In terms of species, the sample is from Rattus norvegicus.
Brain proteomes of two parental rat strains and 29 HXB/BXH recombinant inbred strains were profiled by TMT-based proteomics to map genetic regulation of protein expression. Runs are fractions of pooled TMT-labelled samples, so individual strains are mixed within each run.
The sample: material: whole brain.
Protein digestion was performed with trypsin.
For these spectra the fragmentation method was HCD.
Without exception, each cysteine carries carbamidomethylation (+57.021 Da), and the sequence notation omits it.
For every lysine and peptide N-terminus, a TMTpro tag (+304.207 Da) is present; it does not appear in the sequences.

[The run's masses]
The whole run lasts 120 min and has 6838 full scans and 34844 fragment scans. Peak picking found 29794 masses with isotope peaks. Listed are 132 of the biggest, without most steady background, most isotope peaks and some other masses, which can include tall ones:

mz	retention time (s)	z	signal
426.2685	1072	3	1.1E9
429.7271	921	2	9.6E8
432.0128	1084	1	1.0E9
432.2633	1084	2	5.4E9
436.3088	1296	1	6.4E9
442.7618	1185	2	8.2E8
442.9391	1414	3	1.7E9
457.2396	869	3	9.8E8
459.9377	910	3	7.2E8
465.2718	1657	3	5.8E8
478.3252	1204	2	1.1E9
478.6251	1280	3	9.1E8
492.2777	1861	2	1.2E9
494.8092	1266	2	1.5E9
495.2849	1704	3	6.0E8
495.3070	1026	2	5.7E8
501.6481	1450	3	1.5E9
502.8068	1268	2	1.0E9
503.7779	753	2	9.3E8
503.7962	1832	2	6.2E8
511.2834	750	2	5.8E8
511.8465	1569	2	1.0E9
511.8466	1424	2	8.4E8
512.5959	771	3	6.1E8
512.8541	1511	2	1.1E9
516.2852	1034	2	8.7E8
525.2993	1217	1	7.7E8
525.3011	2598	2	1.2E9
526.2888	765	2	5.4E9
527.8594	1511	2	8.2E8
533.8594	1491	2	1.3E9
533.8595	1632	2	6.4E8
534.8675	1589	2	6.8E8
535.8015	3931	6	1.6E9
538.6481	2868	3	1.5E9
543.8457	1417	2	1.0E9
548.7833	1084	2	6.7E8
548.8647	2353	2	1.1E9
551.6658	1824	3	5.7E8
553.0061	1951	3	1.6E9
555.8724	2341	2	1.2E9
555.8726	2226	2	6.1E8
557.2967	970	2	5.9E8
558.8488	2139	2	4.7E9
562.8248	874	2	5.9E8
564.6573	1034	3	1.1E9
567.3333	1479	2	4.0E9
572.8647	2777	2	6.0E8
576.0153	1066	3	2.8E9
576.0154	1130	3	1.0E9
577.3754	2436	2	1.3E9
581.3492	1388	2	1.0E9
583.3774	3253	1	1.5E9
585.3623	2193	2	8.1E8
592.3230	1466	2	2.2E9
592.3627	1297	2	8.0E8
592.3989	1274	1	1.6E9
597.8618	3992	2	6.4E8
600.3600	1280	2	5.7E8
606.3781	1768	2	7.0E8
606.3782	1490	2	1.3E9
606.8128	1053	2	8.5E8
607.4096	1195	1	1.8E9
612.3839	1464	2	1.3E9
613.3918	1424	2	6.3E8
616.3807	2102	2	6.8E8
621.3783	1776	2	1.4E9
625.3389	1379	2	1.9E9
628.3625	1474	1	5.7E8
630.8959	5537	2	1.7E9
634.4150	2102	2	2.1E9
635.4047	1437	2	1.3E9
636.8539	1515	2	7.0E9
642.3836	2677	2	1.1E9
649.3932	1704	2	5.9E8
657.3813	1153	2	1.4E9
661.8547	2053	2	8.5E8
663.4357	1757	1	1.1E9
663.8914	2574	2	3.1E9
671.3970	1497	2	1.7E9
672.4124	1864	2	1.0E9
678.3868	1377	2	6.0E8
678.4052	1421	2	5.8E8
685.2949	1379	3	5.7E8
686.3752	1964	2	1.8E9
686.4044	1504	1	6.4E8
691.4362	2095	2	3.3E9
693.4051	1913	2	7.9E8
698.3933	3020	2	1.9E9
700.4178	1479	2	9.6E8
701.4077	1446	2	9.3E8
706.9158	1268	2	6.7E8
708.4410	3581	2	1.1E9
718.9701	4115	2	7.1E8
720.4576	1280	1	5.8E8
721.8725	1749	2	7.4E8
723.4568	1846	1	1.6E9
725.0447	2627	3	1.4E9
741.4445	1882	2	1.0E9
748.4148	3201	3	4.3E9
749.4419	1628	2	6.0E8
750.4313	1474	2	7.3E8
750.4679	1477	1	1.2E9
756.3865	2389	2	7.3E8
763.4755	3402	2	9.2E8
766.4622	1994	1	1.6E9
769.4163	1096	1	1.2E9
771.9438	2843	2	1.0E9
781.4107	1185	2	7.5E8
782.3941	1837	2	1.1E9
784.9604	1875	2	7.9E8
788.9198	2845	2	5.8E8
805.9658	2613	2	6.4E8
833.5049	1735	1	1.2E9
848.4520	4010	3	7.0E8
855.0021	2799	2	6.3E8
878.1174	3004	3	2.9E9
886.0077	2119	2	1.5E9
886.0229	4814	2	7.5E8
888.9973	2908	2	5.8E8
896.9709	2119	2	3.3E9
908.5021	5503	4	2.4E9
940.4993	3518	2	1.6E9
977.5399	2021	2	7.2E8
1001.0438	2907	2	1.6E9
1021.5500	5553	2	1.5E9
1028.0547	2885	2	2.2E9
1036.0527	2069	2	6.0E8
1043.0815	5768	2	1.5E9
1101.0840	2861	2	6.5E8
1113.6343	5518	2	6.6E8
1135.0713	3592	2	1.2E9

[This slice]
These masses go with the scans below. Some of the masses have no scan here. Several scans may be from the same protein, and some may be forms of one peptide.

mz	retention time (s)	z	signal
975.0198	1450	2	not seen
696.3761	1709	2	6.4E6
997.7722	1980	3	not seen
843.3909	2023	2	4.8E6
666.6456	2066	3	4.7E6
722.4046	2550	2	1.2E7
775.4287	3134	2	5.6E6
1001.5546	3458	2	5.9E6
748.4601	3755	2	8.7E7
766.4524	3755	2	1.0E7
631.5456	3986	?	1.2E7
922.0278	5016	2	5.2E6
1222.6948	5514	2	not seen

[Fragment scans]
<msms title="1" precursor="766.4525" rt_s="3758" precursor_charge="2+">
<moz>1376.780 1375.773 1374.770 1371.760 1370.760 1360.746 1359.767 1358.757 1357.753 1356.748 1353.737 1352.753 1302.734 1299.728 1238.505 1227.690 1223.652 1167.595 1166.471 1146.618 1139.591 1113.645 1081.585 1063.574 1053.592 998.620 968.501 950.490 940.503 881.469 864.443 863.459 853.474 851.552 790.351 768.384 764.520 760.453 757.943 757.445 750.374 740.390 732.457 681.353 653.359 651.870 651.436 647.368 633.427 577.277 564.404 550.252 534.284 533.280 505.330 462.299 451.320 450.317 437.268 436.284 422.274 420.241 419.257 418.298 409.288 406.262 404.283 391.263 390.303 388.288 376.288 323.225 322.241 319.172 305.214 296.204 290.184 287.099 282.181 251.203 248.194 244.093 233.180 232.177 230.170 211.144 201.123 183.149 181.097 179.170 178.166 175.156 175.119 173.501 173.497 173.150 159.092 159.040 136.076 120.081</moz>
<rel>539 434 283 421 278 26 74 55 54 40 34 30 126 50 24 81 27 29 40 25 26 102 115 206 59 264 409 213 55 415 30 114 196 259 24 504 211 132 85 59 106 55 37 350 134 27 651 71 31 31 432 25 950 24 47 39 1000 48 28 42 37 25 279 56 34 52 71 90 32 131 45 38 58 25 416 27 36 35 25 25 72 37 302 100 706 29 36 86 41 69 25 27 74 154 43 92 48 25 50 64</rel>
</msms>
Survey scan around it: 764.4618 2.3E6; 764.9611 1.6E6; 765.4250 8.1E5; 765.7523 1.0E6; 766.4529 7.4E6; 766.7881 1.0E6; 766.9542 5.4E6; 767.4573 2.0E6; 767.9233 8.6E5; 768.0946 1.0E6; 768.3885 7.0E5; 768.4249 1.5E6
Fragment ions: 120.081 imm F; 201.123 int SL; 305.214 whole tag; 391.263 a1; 419.257 b1; 451.320 y1; 534.284 b2; 564.404 y2; 633.427 y3-18; 651.436 y3; 653.359 a3; 681.353 b3; 740.390 a4; 750.374 b4-18; 757.445 precursor-18^2+; 757.943 precursor-17^2+; 764.520 y4; 768.384 b4; 851.552 y5; 853.474 a5; 863.459 b5-18; 864.443 b5-17; 881.469 b5; 940.503 a6; 950.490 b6-18; 968.501 b6; 998.620 y6; 1053.592 a7; 1063.574 b7-18; 1081.585 b7; 1113.645 y7
Suggested sequence: NDFSLSLK [confident, 99%]
Protein: Src homology 2 domain containing F (Shf, F1M4K0)

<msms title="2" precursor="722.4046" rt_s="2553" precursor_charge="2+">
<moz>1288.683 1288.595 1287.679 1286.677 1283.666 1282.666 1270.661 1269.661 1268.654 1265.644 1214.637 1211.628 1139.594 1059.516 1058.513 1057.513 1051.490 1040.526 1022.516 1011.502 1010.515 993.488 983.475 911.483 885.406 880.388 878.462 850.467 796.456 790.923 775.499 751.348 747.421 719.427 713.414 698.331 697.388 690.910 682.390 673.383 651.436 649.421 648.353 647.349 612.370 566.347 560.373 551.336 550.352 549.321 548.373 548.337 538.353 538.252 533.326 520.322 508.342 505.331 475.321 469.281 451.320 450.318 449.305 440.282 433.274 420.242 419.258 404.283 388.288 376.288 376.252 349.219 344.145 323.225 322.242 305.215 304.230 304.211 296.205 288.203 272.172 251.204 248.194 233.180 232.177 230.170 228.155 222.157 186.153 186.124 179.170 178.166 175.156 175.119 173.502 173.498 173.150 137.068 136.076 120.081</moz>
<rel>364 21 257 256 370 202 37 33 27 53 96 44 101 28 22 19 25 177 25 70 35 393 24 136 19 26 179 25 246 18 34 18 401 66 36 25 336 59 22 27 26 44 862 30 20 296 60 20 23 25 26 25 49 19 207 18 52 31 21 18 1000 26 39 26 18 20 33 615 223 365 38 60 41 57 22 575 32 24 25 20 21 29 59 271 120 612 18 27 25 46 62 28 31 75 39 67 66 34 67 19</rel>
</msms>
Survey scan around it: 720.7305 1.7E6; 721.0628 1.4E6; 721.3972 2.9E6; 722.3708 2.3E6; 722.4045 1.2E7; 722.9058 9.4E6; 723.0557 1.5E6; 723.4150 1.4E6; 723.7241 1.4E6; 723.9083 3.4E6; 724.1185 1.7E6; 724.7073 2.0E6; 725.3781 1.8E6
Fragment ions: 305.215 whole tag; 344.145 int EDV; 376.288 a1; 404.283 b1; 451.320 y1; 505.331 a2; 533.326 b2; 548.337 y2-18; 549.321 y2-17; 566.347 y2; 648.353 b3; 697.388 y3; 719.427 a4; 747.421 b4; 796.456 y4; 850.467 a5; 878.462 b5; 911.483 y5; 993.488 b6; 1022.516 y6-18; 1040.526 y6
Suggested sequence: VEDVMDK [confident, 99%]
Protein: Phosphatidylinositol-3,4,5-trisphosphate-dependent Rac exchange factor 2 (Prex2, A0ABK0L6V7)

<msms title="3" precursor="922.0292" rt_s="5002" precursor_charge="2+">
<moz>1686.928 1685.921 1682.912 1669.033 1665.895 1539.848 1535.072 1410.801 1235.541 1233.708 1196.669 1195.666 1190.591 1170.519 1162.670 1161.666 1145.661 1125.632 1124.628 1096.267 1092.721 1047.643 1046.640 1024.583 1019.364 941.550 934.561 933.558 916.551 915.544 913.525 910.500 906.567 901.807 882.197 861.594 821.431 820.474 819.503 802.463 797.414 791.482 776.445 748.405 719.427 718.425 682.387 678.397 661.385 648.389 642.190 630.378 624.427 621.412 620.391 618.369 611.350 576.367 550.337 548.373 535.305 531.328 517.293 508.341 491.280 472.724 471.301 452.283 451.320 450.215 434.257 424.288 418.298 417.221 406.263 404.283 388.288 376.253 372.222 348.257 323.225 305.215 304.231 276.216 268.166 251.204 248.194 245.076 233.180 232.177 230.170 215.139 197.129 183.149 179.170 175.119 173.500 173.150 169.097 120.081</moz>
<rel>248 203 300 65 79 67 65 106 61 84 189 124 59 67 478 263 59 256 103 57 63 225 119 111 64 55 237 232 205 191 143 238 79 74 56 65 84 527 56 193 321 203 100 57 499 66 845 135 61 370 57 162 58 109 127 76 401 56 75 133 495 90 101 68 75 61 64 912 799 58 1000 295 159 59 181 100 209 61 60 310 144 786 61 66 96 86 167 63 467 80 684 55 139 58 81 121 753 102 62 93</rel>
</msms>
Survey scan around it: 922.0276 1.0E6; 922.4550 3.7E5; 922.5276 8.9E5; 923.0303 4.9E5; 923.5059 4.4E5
Fragment ions: 305.215 whole tag; 406.263 a1; 434.257 b1; 451.320 y1; 517.293 b2-18; 535.305 b2; 611.350 y2; 620.391 a3; 630.378 b3-18; 648.389 b3; 682.387 y3; 719.427 b4; 797.414 y4; 802.463 b5-18; 820.474 b5; 910.500 y5; 915.544 b6-18; 916.551 b6-18 13C; 933.558 b6; 934.561 b6 13C; 1046.640 b7; 1124.628 y7; 1161.666 b8; 1195.666 y8
Suggested sequence: ETLATLLDACK [confident, 99%]
Protein: Ankyrin repeat domain-containing protein 34A (Ankrd34a, Q5BJT1)

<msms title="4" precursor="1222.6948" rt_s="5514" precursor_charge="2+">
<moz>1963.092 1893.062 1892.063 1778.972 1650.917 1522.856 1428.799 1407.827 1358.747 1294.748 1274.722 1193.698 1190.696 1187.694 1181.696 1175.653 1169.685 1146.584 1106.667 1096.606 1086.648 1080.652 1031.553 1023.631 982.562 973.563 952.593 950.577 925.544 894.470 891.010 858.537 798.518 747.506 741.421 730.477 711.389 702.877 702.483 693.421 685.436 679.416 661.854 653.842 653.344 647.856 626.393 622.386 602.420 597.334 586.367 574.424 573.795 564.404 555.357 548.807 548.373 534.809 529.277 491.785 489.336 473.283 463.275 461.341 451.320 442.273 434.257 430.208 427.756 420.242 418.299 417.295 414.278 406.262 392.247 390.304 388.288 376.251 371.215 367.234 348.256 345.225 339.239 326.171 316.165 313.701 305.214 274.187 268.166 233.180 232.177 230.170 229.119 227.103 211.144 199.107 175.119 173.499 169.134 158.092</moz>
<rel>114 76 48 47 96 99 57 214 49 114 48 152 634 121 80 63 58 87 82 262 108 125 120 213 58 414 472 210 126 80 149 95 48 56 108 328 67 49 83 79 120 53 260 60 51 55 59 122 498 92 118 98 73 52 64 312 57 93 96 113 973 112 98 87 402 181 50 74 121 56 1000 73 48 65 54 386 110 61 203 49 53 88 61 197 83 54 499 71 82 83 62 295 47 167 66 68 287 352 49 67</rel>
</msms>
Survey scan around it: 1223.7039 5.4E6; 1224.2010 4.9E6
Fragment ions: 158.092 y1-17; 175.119 y1; 268.166 int PGL; 274.187 y2; 305.214 whole tag; 345.225 y3; 367.234 int PGLV; 390.304 a1; 418.299 b1; 461.341 a2; 473.283 y4; 489.336 b2; 574.424 a3; 586.367 y5; 602.420 b3; 685.436 y6; 702.483 a4; 730.477 b4; 798.518 y7; 858.537 b5; 952.593 y9; 973.563 b6; 1023.631 y10; 1086.648 b7; 1106.667 y11-64; 1169.685 b8-18; 1187.694 b8; 1190.696 precursor-64^2+; 1193.698 y12-64; 1274.722 b9; 1294.748 y13-64; 1358.747 y13; 1407.827 y14-64; 1428.799 b11-64; 1522.856 y15-64; 1650.917 y16-64; 1778.972 y17-64; 1892.063 y18-64; 1893.062 y18-64 13C; 1963.092 y19-64
Suggested sequence: LALQQDLTSM[Oxidation]APGLVIQAVR [confident, 99%]
Protein: Erlin-2 (Erlin2, B5DEH2)

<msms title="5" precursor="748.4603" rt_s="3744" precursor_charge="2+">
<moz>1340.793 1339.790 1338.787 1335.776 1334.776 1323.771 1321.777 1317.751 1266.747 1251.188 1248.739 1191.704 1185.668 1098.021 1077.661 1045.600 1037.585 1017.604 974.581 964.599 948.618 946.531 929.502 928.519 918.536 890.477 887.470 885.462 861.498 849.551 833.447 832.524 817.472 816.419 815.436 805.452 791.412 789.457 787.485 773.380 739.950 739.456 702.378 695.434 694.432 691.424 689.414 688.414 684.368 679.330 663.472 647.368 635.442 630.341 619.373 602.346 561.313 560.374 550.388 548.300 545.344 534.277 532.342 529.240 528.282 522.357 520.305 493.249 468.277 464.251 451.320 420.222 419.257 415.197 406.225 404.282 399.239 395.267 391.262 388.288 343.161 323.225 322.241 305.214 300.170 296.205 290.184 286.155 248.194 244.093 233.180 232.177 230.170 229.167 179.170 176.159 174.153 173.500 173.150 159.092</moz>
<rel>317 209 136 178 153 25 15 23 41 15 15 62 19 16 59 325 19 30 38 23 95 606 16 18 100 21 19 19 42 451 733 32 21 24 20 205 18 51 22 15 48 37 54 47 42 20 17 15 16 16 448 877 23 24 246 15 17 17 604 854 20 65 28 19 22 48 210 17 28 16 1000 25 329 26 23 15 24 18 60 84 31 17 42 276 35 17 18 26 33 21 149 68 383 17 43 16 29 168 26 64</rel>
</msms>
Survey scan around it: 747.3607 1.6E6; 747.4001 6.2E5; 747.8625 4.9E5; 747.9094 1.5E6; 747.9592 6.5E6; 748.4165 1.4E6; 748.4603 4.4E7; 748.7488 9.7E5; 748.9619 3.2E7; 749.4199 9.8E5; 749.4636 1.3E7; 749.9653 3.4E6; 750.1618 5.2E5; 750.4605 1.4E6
Fragment ions: 159.092 imm W; 286.155 int VW; 300.170 int WL; 305.214 whole tag; 391.262 a1; 399.239 int VWL; 415.197 int EVW; 419.257 b1; 451.320 y1; 520.305 a2; 528.282 int EVWL; 548.300 b2; 550.388 y2; 619.373 a3; 630.341 b3-17; 647.368 b3; 663.472 y3; 739.456 precursor-18^2+; 739.950 precursor-17^2+; 805.452 a4; 815.436 b4-18; 816.419 b4-17; 832.524 y4-17; 833.447 b4; 849.551 y4; 918.536 a5; 928.519 b5-18; 929.502 b5-17; 946.531 b5; 948.618 y5; 1017.604 a6; 1045.600 b6; 1077.661 y6
Suggested sequence: NEVWLVK [confident, 99%]
Protein: Heme-binding protein 1 (Hebp1, A0A9K3Y6Z3)

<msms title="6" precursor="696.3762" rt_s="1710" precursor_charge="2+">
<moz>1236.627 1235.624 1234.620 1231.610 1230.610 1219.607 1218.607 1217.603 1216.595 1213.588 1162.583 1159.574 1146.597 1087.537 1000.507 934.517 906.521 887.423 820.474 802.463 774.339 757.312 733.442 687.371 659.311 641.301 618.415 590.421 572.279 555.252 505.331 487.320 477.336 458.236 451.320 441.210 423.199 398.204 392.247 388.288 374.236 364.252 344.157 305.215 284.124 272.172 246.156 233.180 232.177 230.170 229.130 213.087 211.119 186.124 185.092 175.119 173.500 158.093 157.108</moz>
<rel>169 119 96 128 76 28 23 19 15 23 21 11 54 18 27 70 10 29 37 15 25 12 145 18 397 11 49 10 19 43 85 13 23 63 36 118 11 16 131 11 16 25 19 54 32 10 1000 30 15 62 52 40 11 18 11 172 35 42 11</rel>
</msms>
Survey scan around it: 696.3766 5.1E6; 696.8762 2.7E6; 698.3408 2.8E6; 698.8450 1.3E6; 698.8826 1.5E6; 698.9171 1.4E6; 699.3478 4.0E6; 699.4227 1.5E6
Fragment ions: 157.108 y1-18; 158.093 y1-17; 175.119 y1; 185.092 int PD-28; 213.087 int PD; 229.130 y2-17; 246.156 y2; 284.124 int PDA; 305.215 whole tag; 344.157 y3-17; 364.252 a1; 392.247 b1; 441.210 y4-17; 458.236 y4; 477.336 a2; 487.320 b2-18; 505.331 b2; 555.252 y5-17; 572.279 y5; 590.421 a3; 618.415 b3; 641.301 y6-18; 659.311 y6; 687.371 precursor-18^2+; 733.442 b4; 757.312 y7-17; 774.339 y7; 802.463 b5-18; 820.474 b5; 887.423 y8; 906.521 a6; 934.517 b6; 1000.507 y9; 1146.597 b8
Suggested sequence: SILDSNPDAR [confident, 99%]
Protein: MTOR-associated protein MEAK7 (Meak7, A0ABK0LQB5)

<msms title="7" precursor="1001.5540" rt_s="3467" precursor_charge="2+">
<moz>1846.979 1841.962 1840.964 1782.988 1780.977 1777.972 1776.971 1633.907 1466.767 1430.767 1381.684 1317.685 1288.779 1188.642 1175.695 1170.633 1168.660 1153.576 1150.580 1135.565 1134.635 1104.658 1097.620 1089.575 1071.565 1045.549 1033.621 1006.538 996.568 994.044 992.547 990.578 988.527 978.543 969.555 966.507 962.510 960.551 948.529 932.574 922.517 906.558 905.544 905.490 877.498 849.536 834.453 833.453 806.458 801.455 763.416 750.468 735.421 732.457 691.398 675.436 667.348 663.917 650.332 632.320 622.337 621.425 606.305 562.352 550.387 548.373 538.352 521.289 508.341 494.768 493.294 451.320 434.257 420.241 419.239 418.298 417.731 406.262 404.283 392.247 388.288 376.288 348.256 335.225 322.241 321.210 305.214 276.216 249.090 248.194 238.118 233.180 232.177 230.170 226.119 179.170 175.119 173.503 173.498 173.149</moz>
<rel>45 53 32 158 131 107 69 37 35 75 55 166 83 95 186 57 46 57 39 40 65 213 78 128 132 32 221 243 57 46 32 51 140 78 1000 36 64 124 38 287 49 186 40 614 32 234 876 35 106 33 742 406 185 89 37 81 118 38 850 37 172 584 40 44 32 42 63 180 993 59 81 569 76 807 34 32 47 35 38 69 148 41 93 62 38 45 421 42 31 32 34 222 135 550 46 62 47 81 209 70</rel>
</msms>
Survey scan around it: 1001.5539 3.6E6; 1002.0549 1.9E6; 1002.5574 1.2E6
Fragment ions: 249.090 int TM[Oxidation]; 305.214 whole tag; 392.247 a1; 420.241 b1; 451.320 y1; 493.294 a2; 508.341 y2; 521.289 b2; 621.425 y3; 622.337 a3; 632.320 b3-18; 650.332 b3; 732.457 y4-18; 735.421 a4; 750.468 y4; 763.416 b4; 806.458 a5; 834.453 b5; 849.536 y5; 877.498 a6; 905.490 b6; 932.574 y6-64; 969.555 precursor-64^2+; 978.543 a7; 988.527 b7-18; 992.547 precursor-18^2+; 996.568 y6; 1006.538 b7; 1033.621 y7-64; 1089.575 b8-64; 1097.620 y7; 1104.658 y8-64; 1135.565 b8-18; 1153.576 b8; 1168.660 y8; 1175.695 y9-64; 1188.642 b9-64; 1288.779 y10-64; 1317.685 b10-64; 1381.684 b10; 1430.767 b11-64
Suggested sequence: DTELAATM[Oxidation]VELGK [confident, 99%]
Protein: PDZ domain-containing protein GIPC1 (Gipc1, Q9Z254)

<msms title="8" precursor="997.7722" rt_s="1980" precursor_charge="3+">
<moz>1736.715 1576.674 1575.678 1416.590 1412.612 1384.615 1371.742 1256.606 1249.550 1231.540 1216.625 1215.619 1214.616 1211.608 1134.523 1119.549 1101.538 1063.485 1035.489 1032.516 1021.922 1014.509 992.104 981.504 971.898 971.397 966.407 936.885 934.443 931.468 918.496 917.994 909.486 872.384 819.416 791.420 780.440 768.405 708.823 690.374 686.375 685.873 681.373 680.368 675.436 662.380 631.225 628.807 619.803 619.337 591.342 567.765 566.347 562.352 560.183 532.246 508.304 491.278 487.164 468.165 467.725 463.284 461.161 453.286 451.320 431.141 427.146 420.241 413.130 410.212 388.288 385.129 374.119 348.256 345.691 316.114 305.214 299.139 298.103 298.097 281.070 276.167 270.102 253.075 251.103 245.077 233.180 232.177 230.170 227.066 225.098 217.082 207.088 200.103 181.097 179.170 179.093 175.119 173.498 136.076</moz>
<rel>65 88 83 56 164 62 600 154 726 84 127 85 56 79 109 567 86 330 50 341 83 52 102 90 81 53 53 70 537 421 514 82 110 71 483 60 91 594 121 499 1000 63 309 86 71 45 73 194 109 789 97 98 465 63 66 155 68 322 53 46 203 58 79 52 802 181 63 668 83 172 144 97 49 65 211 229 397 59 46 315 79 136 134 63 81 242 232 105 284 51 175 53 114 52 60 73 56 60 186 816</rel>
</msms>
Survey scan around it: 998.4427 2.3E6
Fragment ions: 136.076 imm Y; 200.103 int AQ; 207.088 int HS-18; 217.082 int ED-28; 225.098 int HS; 227.066 int ED-18; 245.077 int ED; 251.103 int YS; 270.102 int CH-28; 298.097 int CH; 298.103 int AED-18; 305.214 whole tag; 316.114 int AED; 374.119 int EDE; 385.129 int CHS; 420.241 b1; 431.141 int DEAD; 451.320 y1; 461.161 int YCH; 463.284 a2; 487.164 int YYC; 491.278 b2; 566.347 y2; 591.342 a3; 619.337 b3; 619.803 y8-18^2+; 628.807 y8^2+; 662.380 a4; 681.373 y3; 690.374 b4; 708.823 y9^2+; 768.405 y4; 791.420 a5; 819.416 b5; 931.468 y5; 934.443 b6; 936.885 b13^2+; 971.397 b14-18^2+; 971.898 b14-17^2+; 992.104 precursor-17^3+; 1014.509 y6-18; 1021.922 b15-18^2+; 1032.516 y6; 1035.489 a7; 1063.485 b7; 1101.538 y7-18; 1119.549 y7; 1134.523 b8; 1231.540 b9-18; 1249.550 b9; 1256.606 y8; 1384.615 a10; 1412.612 b10; 1575.678 b11; 1576.674 b11 13C
Suggested sequence: DAQAEDEADYYCHSTYSDDK [confident, 99%]
Protein: RCG36607 (rCG_36607, A6JSE0)

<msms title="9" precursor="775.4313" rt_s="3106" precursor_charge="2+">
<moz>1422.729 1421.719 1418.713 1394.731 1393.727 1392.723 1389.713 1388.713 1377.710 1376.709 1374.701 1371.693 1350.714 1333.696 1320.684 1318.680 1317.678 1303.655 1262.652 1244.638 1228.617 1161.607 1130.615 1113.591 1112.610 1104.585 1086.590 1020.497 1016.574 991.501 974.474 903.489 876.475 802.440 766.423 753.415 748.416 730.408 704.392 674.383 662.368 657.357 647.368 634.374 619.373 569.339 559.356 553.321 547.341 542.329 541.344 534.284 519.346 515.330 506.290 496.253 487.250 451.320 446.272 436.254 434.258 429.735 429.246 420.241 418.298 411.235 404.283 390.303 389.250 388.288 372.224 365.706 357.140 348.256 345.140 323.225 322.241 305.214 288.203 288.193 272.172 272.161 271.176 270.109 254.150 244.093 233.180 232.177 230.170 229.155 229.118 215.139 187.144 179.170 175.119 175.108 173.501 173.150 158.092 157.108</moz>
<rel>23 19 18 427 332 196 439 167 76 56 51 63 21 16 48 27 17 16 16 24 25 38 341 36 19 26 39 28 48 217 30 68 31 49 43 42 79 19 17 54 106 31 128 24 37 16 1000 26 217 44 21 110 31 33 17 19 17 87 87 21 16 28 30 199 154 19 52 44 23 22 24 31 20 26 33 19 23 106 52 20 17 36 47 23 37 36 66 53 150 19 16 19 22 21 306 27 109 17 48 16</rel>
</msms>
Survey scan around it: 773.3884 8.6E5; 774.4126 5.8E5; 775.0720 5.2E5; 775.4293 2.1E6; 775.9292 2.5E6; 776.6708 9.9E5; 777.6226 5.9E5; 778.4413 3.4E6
Fragment ions: 157.108 y1-18; 158.092 y1-17; 175.119 y1; 187.144 int LT-28; 215.139 int LT; 229.118 int DL; 244.093 int QD; 254.150 int LGT-18; 271.176 y2-17; 272.161 int LGT; 288.203 y2; 305.214 whole tag; 345.140 int TQD; 372.224 y3-17; 389.250 y3; 420.241 b1; 429.246 y4-17; 446.272 y4; 506.290 a2; 534.284 b2; 541.344 y5-18; 542.329 y5-17; 559.356 y5; 619.373 a3; 647.368 b3; 657.357 y6-17; 674.383 y6; 730.408 b4-18; 748.416 b4; 766.423 precursor-18^2+; 802.440 y7; 876.475 b5; 903.489 y8; 974.474 b6-17; 991.501 b6; 1016.574 y9; 1104.585 b7; 1112.610 y10-18; 1113.591 y10-17; 1130.615 y10; 1161.607 b8; 1244.638 b9-18; 1262.652 b9
Suggested sequence: DNLTQDLGTLR [confident, 99%]
Protein: Glial fibrillary acidic protein (Gfap, P47819)

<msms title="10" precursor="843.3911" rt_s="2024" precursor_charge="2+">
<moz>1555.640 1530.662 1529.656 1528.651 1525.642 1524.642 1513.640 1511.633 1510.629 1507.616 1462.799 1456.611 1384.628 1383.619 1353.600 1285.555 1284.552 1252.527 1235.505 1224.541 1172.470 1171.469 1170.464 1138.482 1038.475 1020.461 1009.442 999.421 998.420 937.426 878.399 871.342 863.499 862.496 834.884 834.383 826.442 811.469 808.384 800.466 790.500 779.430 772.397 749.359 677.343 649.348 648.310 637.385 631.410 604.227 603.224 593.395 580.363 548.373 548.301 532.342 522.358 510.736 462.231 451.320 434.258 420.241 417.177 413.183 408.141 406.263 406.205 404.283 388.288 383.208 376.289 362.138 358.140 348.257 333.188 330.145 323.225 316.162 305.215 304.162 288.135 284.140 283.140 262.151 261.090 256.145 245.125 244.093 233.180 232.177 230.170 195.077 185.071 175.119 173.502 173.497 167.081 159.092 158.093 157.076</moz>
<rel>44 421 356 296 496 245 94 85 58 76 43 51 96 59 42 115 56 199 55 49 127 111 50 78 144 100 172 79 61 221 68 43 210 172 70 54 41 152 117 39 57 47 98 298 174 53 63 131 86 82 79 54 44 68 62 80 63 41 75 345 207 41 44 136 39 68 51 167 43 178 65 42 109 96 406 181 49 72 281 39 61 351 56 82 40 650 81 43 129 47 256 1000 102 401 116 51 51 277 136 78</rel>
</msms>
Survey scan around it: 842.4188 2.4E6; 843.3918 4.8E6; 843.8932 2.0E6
Fragment ions: 158.093 y1-17; 159.092 imm W; 175.119 y1; 245.125 y2-17; 262.151 y2; 305.215 whole tag; 316.162 y3-17; 333.188 y3; 362.138 int MET; 406.263 a1; 417.177 int ETW; 434.258 b1; 462.231 y4; 548.301 b2; 648.310 y5; 649.348 a3; 677.343 b3; 749.359 y6; 808.384 b4; 834.383 precursor-18^2+; 834.884 precursor-17^2+; 878.399 y7; 937.426 b5; 1009.442 y8; 1020.461 b6-18; 1038.475 b6; 1138.482 y9; 1235.505 y10-17; 1252.527 y10; 1353.600 b8
Suggested sequence: ENEMETWEASR [confident, 99%]
Protein: Phosphatidylinositol-3,4,5-trisphosphate-dependent Rac exchange factor 2 (Prex2, A0ABK0L6V7)

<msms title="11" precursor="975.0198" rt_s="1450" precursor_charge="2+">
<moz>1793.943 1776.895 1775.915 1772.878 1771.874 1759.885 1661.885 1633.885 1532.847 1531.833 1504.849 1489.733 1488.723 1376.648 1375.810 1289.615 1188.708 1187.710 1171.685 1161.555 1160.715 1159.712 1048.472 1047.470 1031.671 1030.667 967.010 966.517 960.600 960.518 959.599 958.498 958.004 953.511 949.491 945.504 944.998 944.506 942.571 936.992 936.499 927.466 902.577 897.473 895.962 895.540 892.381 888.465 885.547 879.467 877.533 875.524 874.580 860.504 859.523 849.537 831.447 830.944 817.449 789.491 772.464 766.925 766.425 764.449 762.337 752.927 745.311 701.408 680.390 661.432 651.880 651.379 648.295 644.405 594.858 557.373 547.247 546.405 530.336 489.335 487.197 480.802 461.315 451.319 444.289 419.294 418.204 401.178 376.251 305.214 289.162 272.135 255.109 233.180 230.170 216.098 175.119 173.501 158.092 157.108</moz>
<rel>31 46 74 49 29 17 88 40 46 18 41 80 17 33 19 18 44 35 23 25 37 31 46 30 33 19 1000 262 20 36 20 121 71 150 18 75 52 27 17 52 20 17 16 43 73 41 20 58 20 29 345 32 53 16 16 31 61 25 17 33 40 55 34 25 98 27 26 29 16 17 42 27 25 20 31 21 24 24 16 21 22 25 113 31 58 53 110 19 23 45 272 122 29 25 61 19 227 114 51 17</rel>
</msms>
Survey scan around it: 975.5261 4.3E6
Fragment ions: 157.108 y1-18; 158.092 y1-17; 175.119 y1; 272.135 y2-17; 289.162 y2; 305.214 whole tag; 401.178 y3-17; 418.204 y3; 461.315 b1; 546.405 a2; 547.247 y4; 557.373 b2-17; 644.405 b3-17; 648.295 y5; 651.379 b9^2+; 651.880 b9^2+ 13C; 661.432 b3; 745.311 y6-17; 762.337 y6; 766.425 b11^2+; 766.925 b11^2+ 13C; 772.464 b4-17; 789.491 b4; 830.944 b12^2+; 874.580 a5; 885.547 b5-17; 902.577 b5; 942.571 b6-17; 959.599 b6; 960.600 b6 13C; 966.517 precursor-17^2+; 1047.470 y9; 1159.712 a8; 1160.715 a8 13C; 1187.710 b8; 1188.708 b8 13C; 1488.723 y13; 1531.833 b11
Suggested sequence: RLSQIGVENTEENR [confident, 99%]
Protein: Fructose-bisphosphate aldolase C (Aldoc, P09117)

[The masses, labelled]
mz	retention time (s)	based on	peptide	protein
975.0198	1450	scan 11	RLSQIGVENTEENR	Aldoc
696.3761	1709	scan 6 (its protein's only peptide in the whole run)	SILDSNPDAR	Meak7 (rests on one peptide)
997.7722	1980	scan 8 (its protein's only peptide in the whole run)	DAQAEDEADYYCHSTYSDDK	RCG36607 (A6JSE0) (rests on one peptide)
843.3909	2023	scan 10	ENEMETWEASR	Prex2
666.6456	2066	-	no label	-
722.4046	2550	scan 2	VEDVMDK	Prex2
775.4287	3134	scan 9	DNLTQDLGTLR	Gfap
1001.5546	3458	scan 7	DTELAATM[Oxidation]VELGK	Gipc1
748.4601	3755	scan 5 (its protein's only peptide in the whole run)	NEVWLVK	Hebp1 (rests on one peptide)
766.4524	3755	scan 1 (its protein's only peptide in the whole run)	NDFSLSLK	Shf (rests on one peptide)
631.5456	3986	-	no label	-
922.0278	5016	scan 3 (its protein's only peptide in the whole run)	ETLATLLDACK	Ankrd34a (rests on one peptide)
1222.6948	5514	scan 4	LALQQDLTSM[Oxidation]APGLVIQAVR	Erlin2

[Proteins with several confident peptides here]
- Scans 2 and 10: 2 peptides of Phosphatidylinositol-3,4,5-trisphosphate-dependent Rac exchange factor 2 (Prex2, A0ABK0L6V7). These scans cover residues 780-786 and 1287-1297 of its 1598 residues.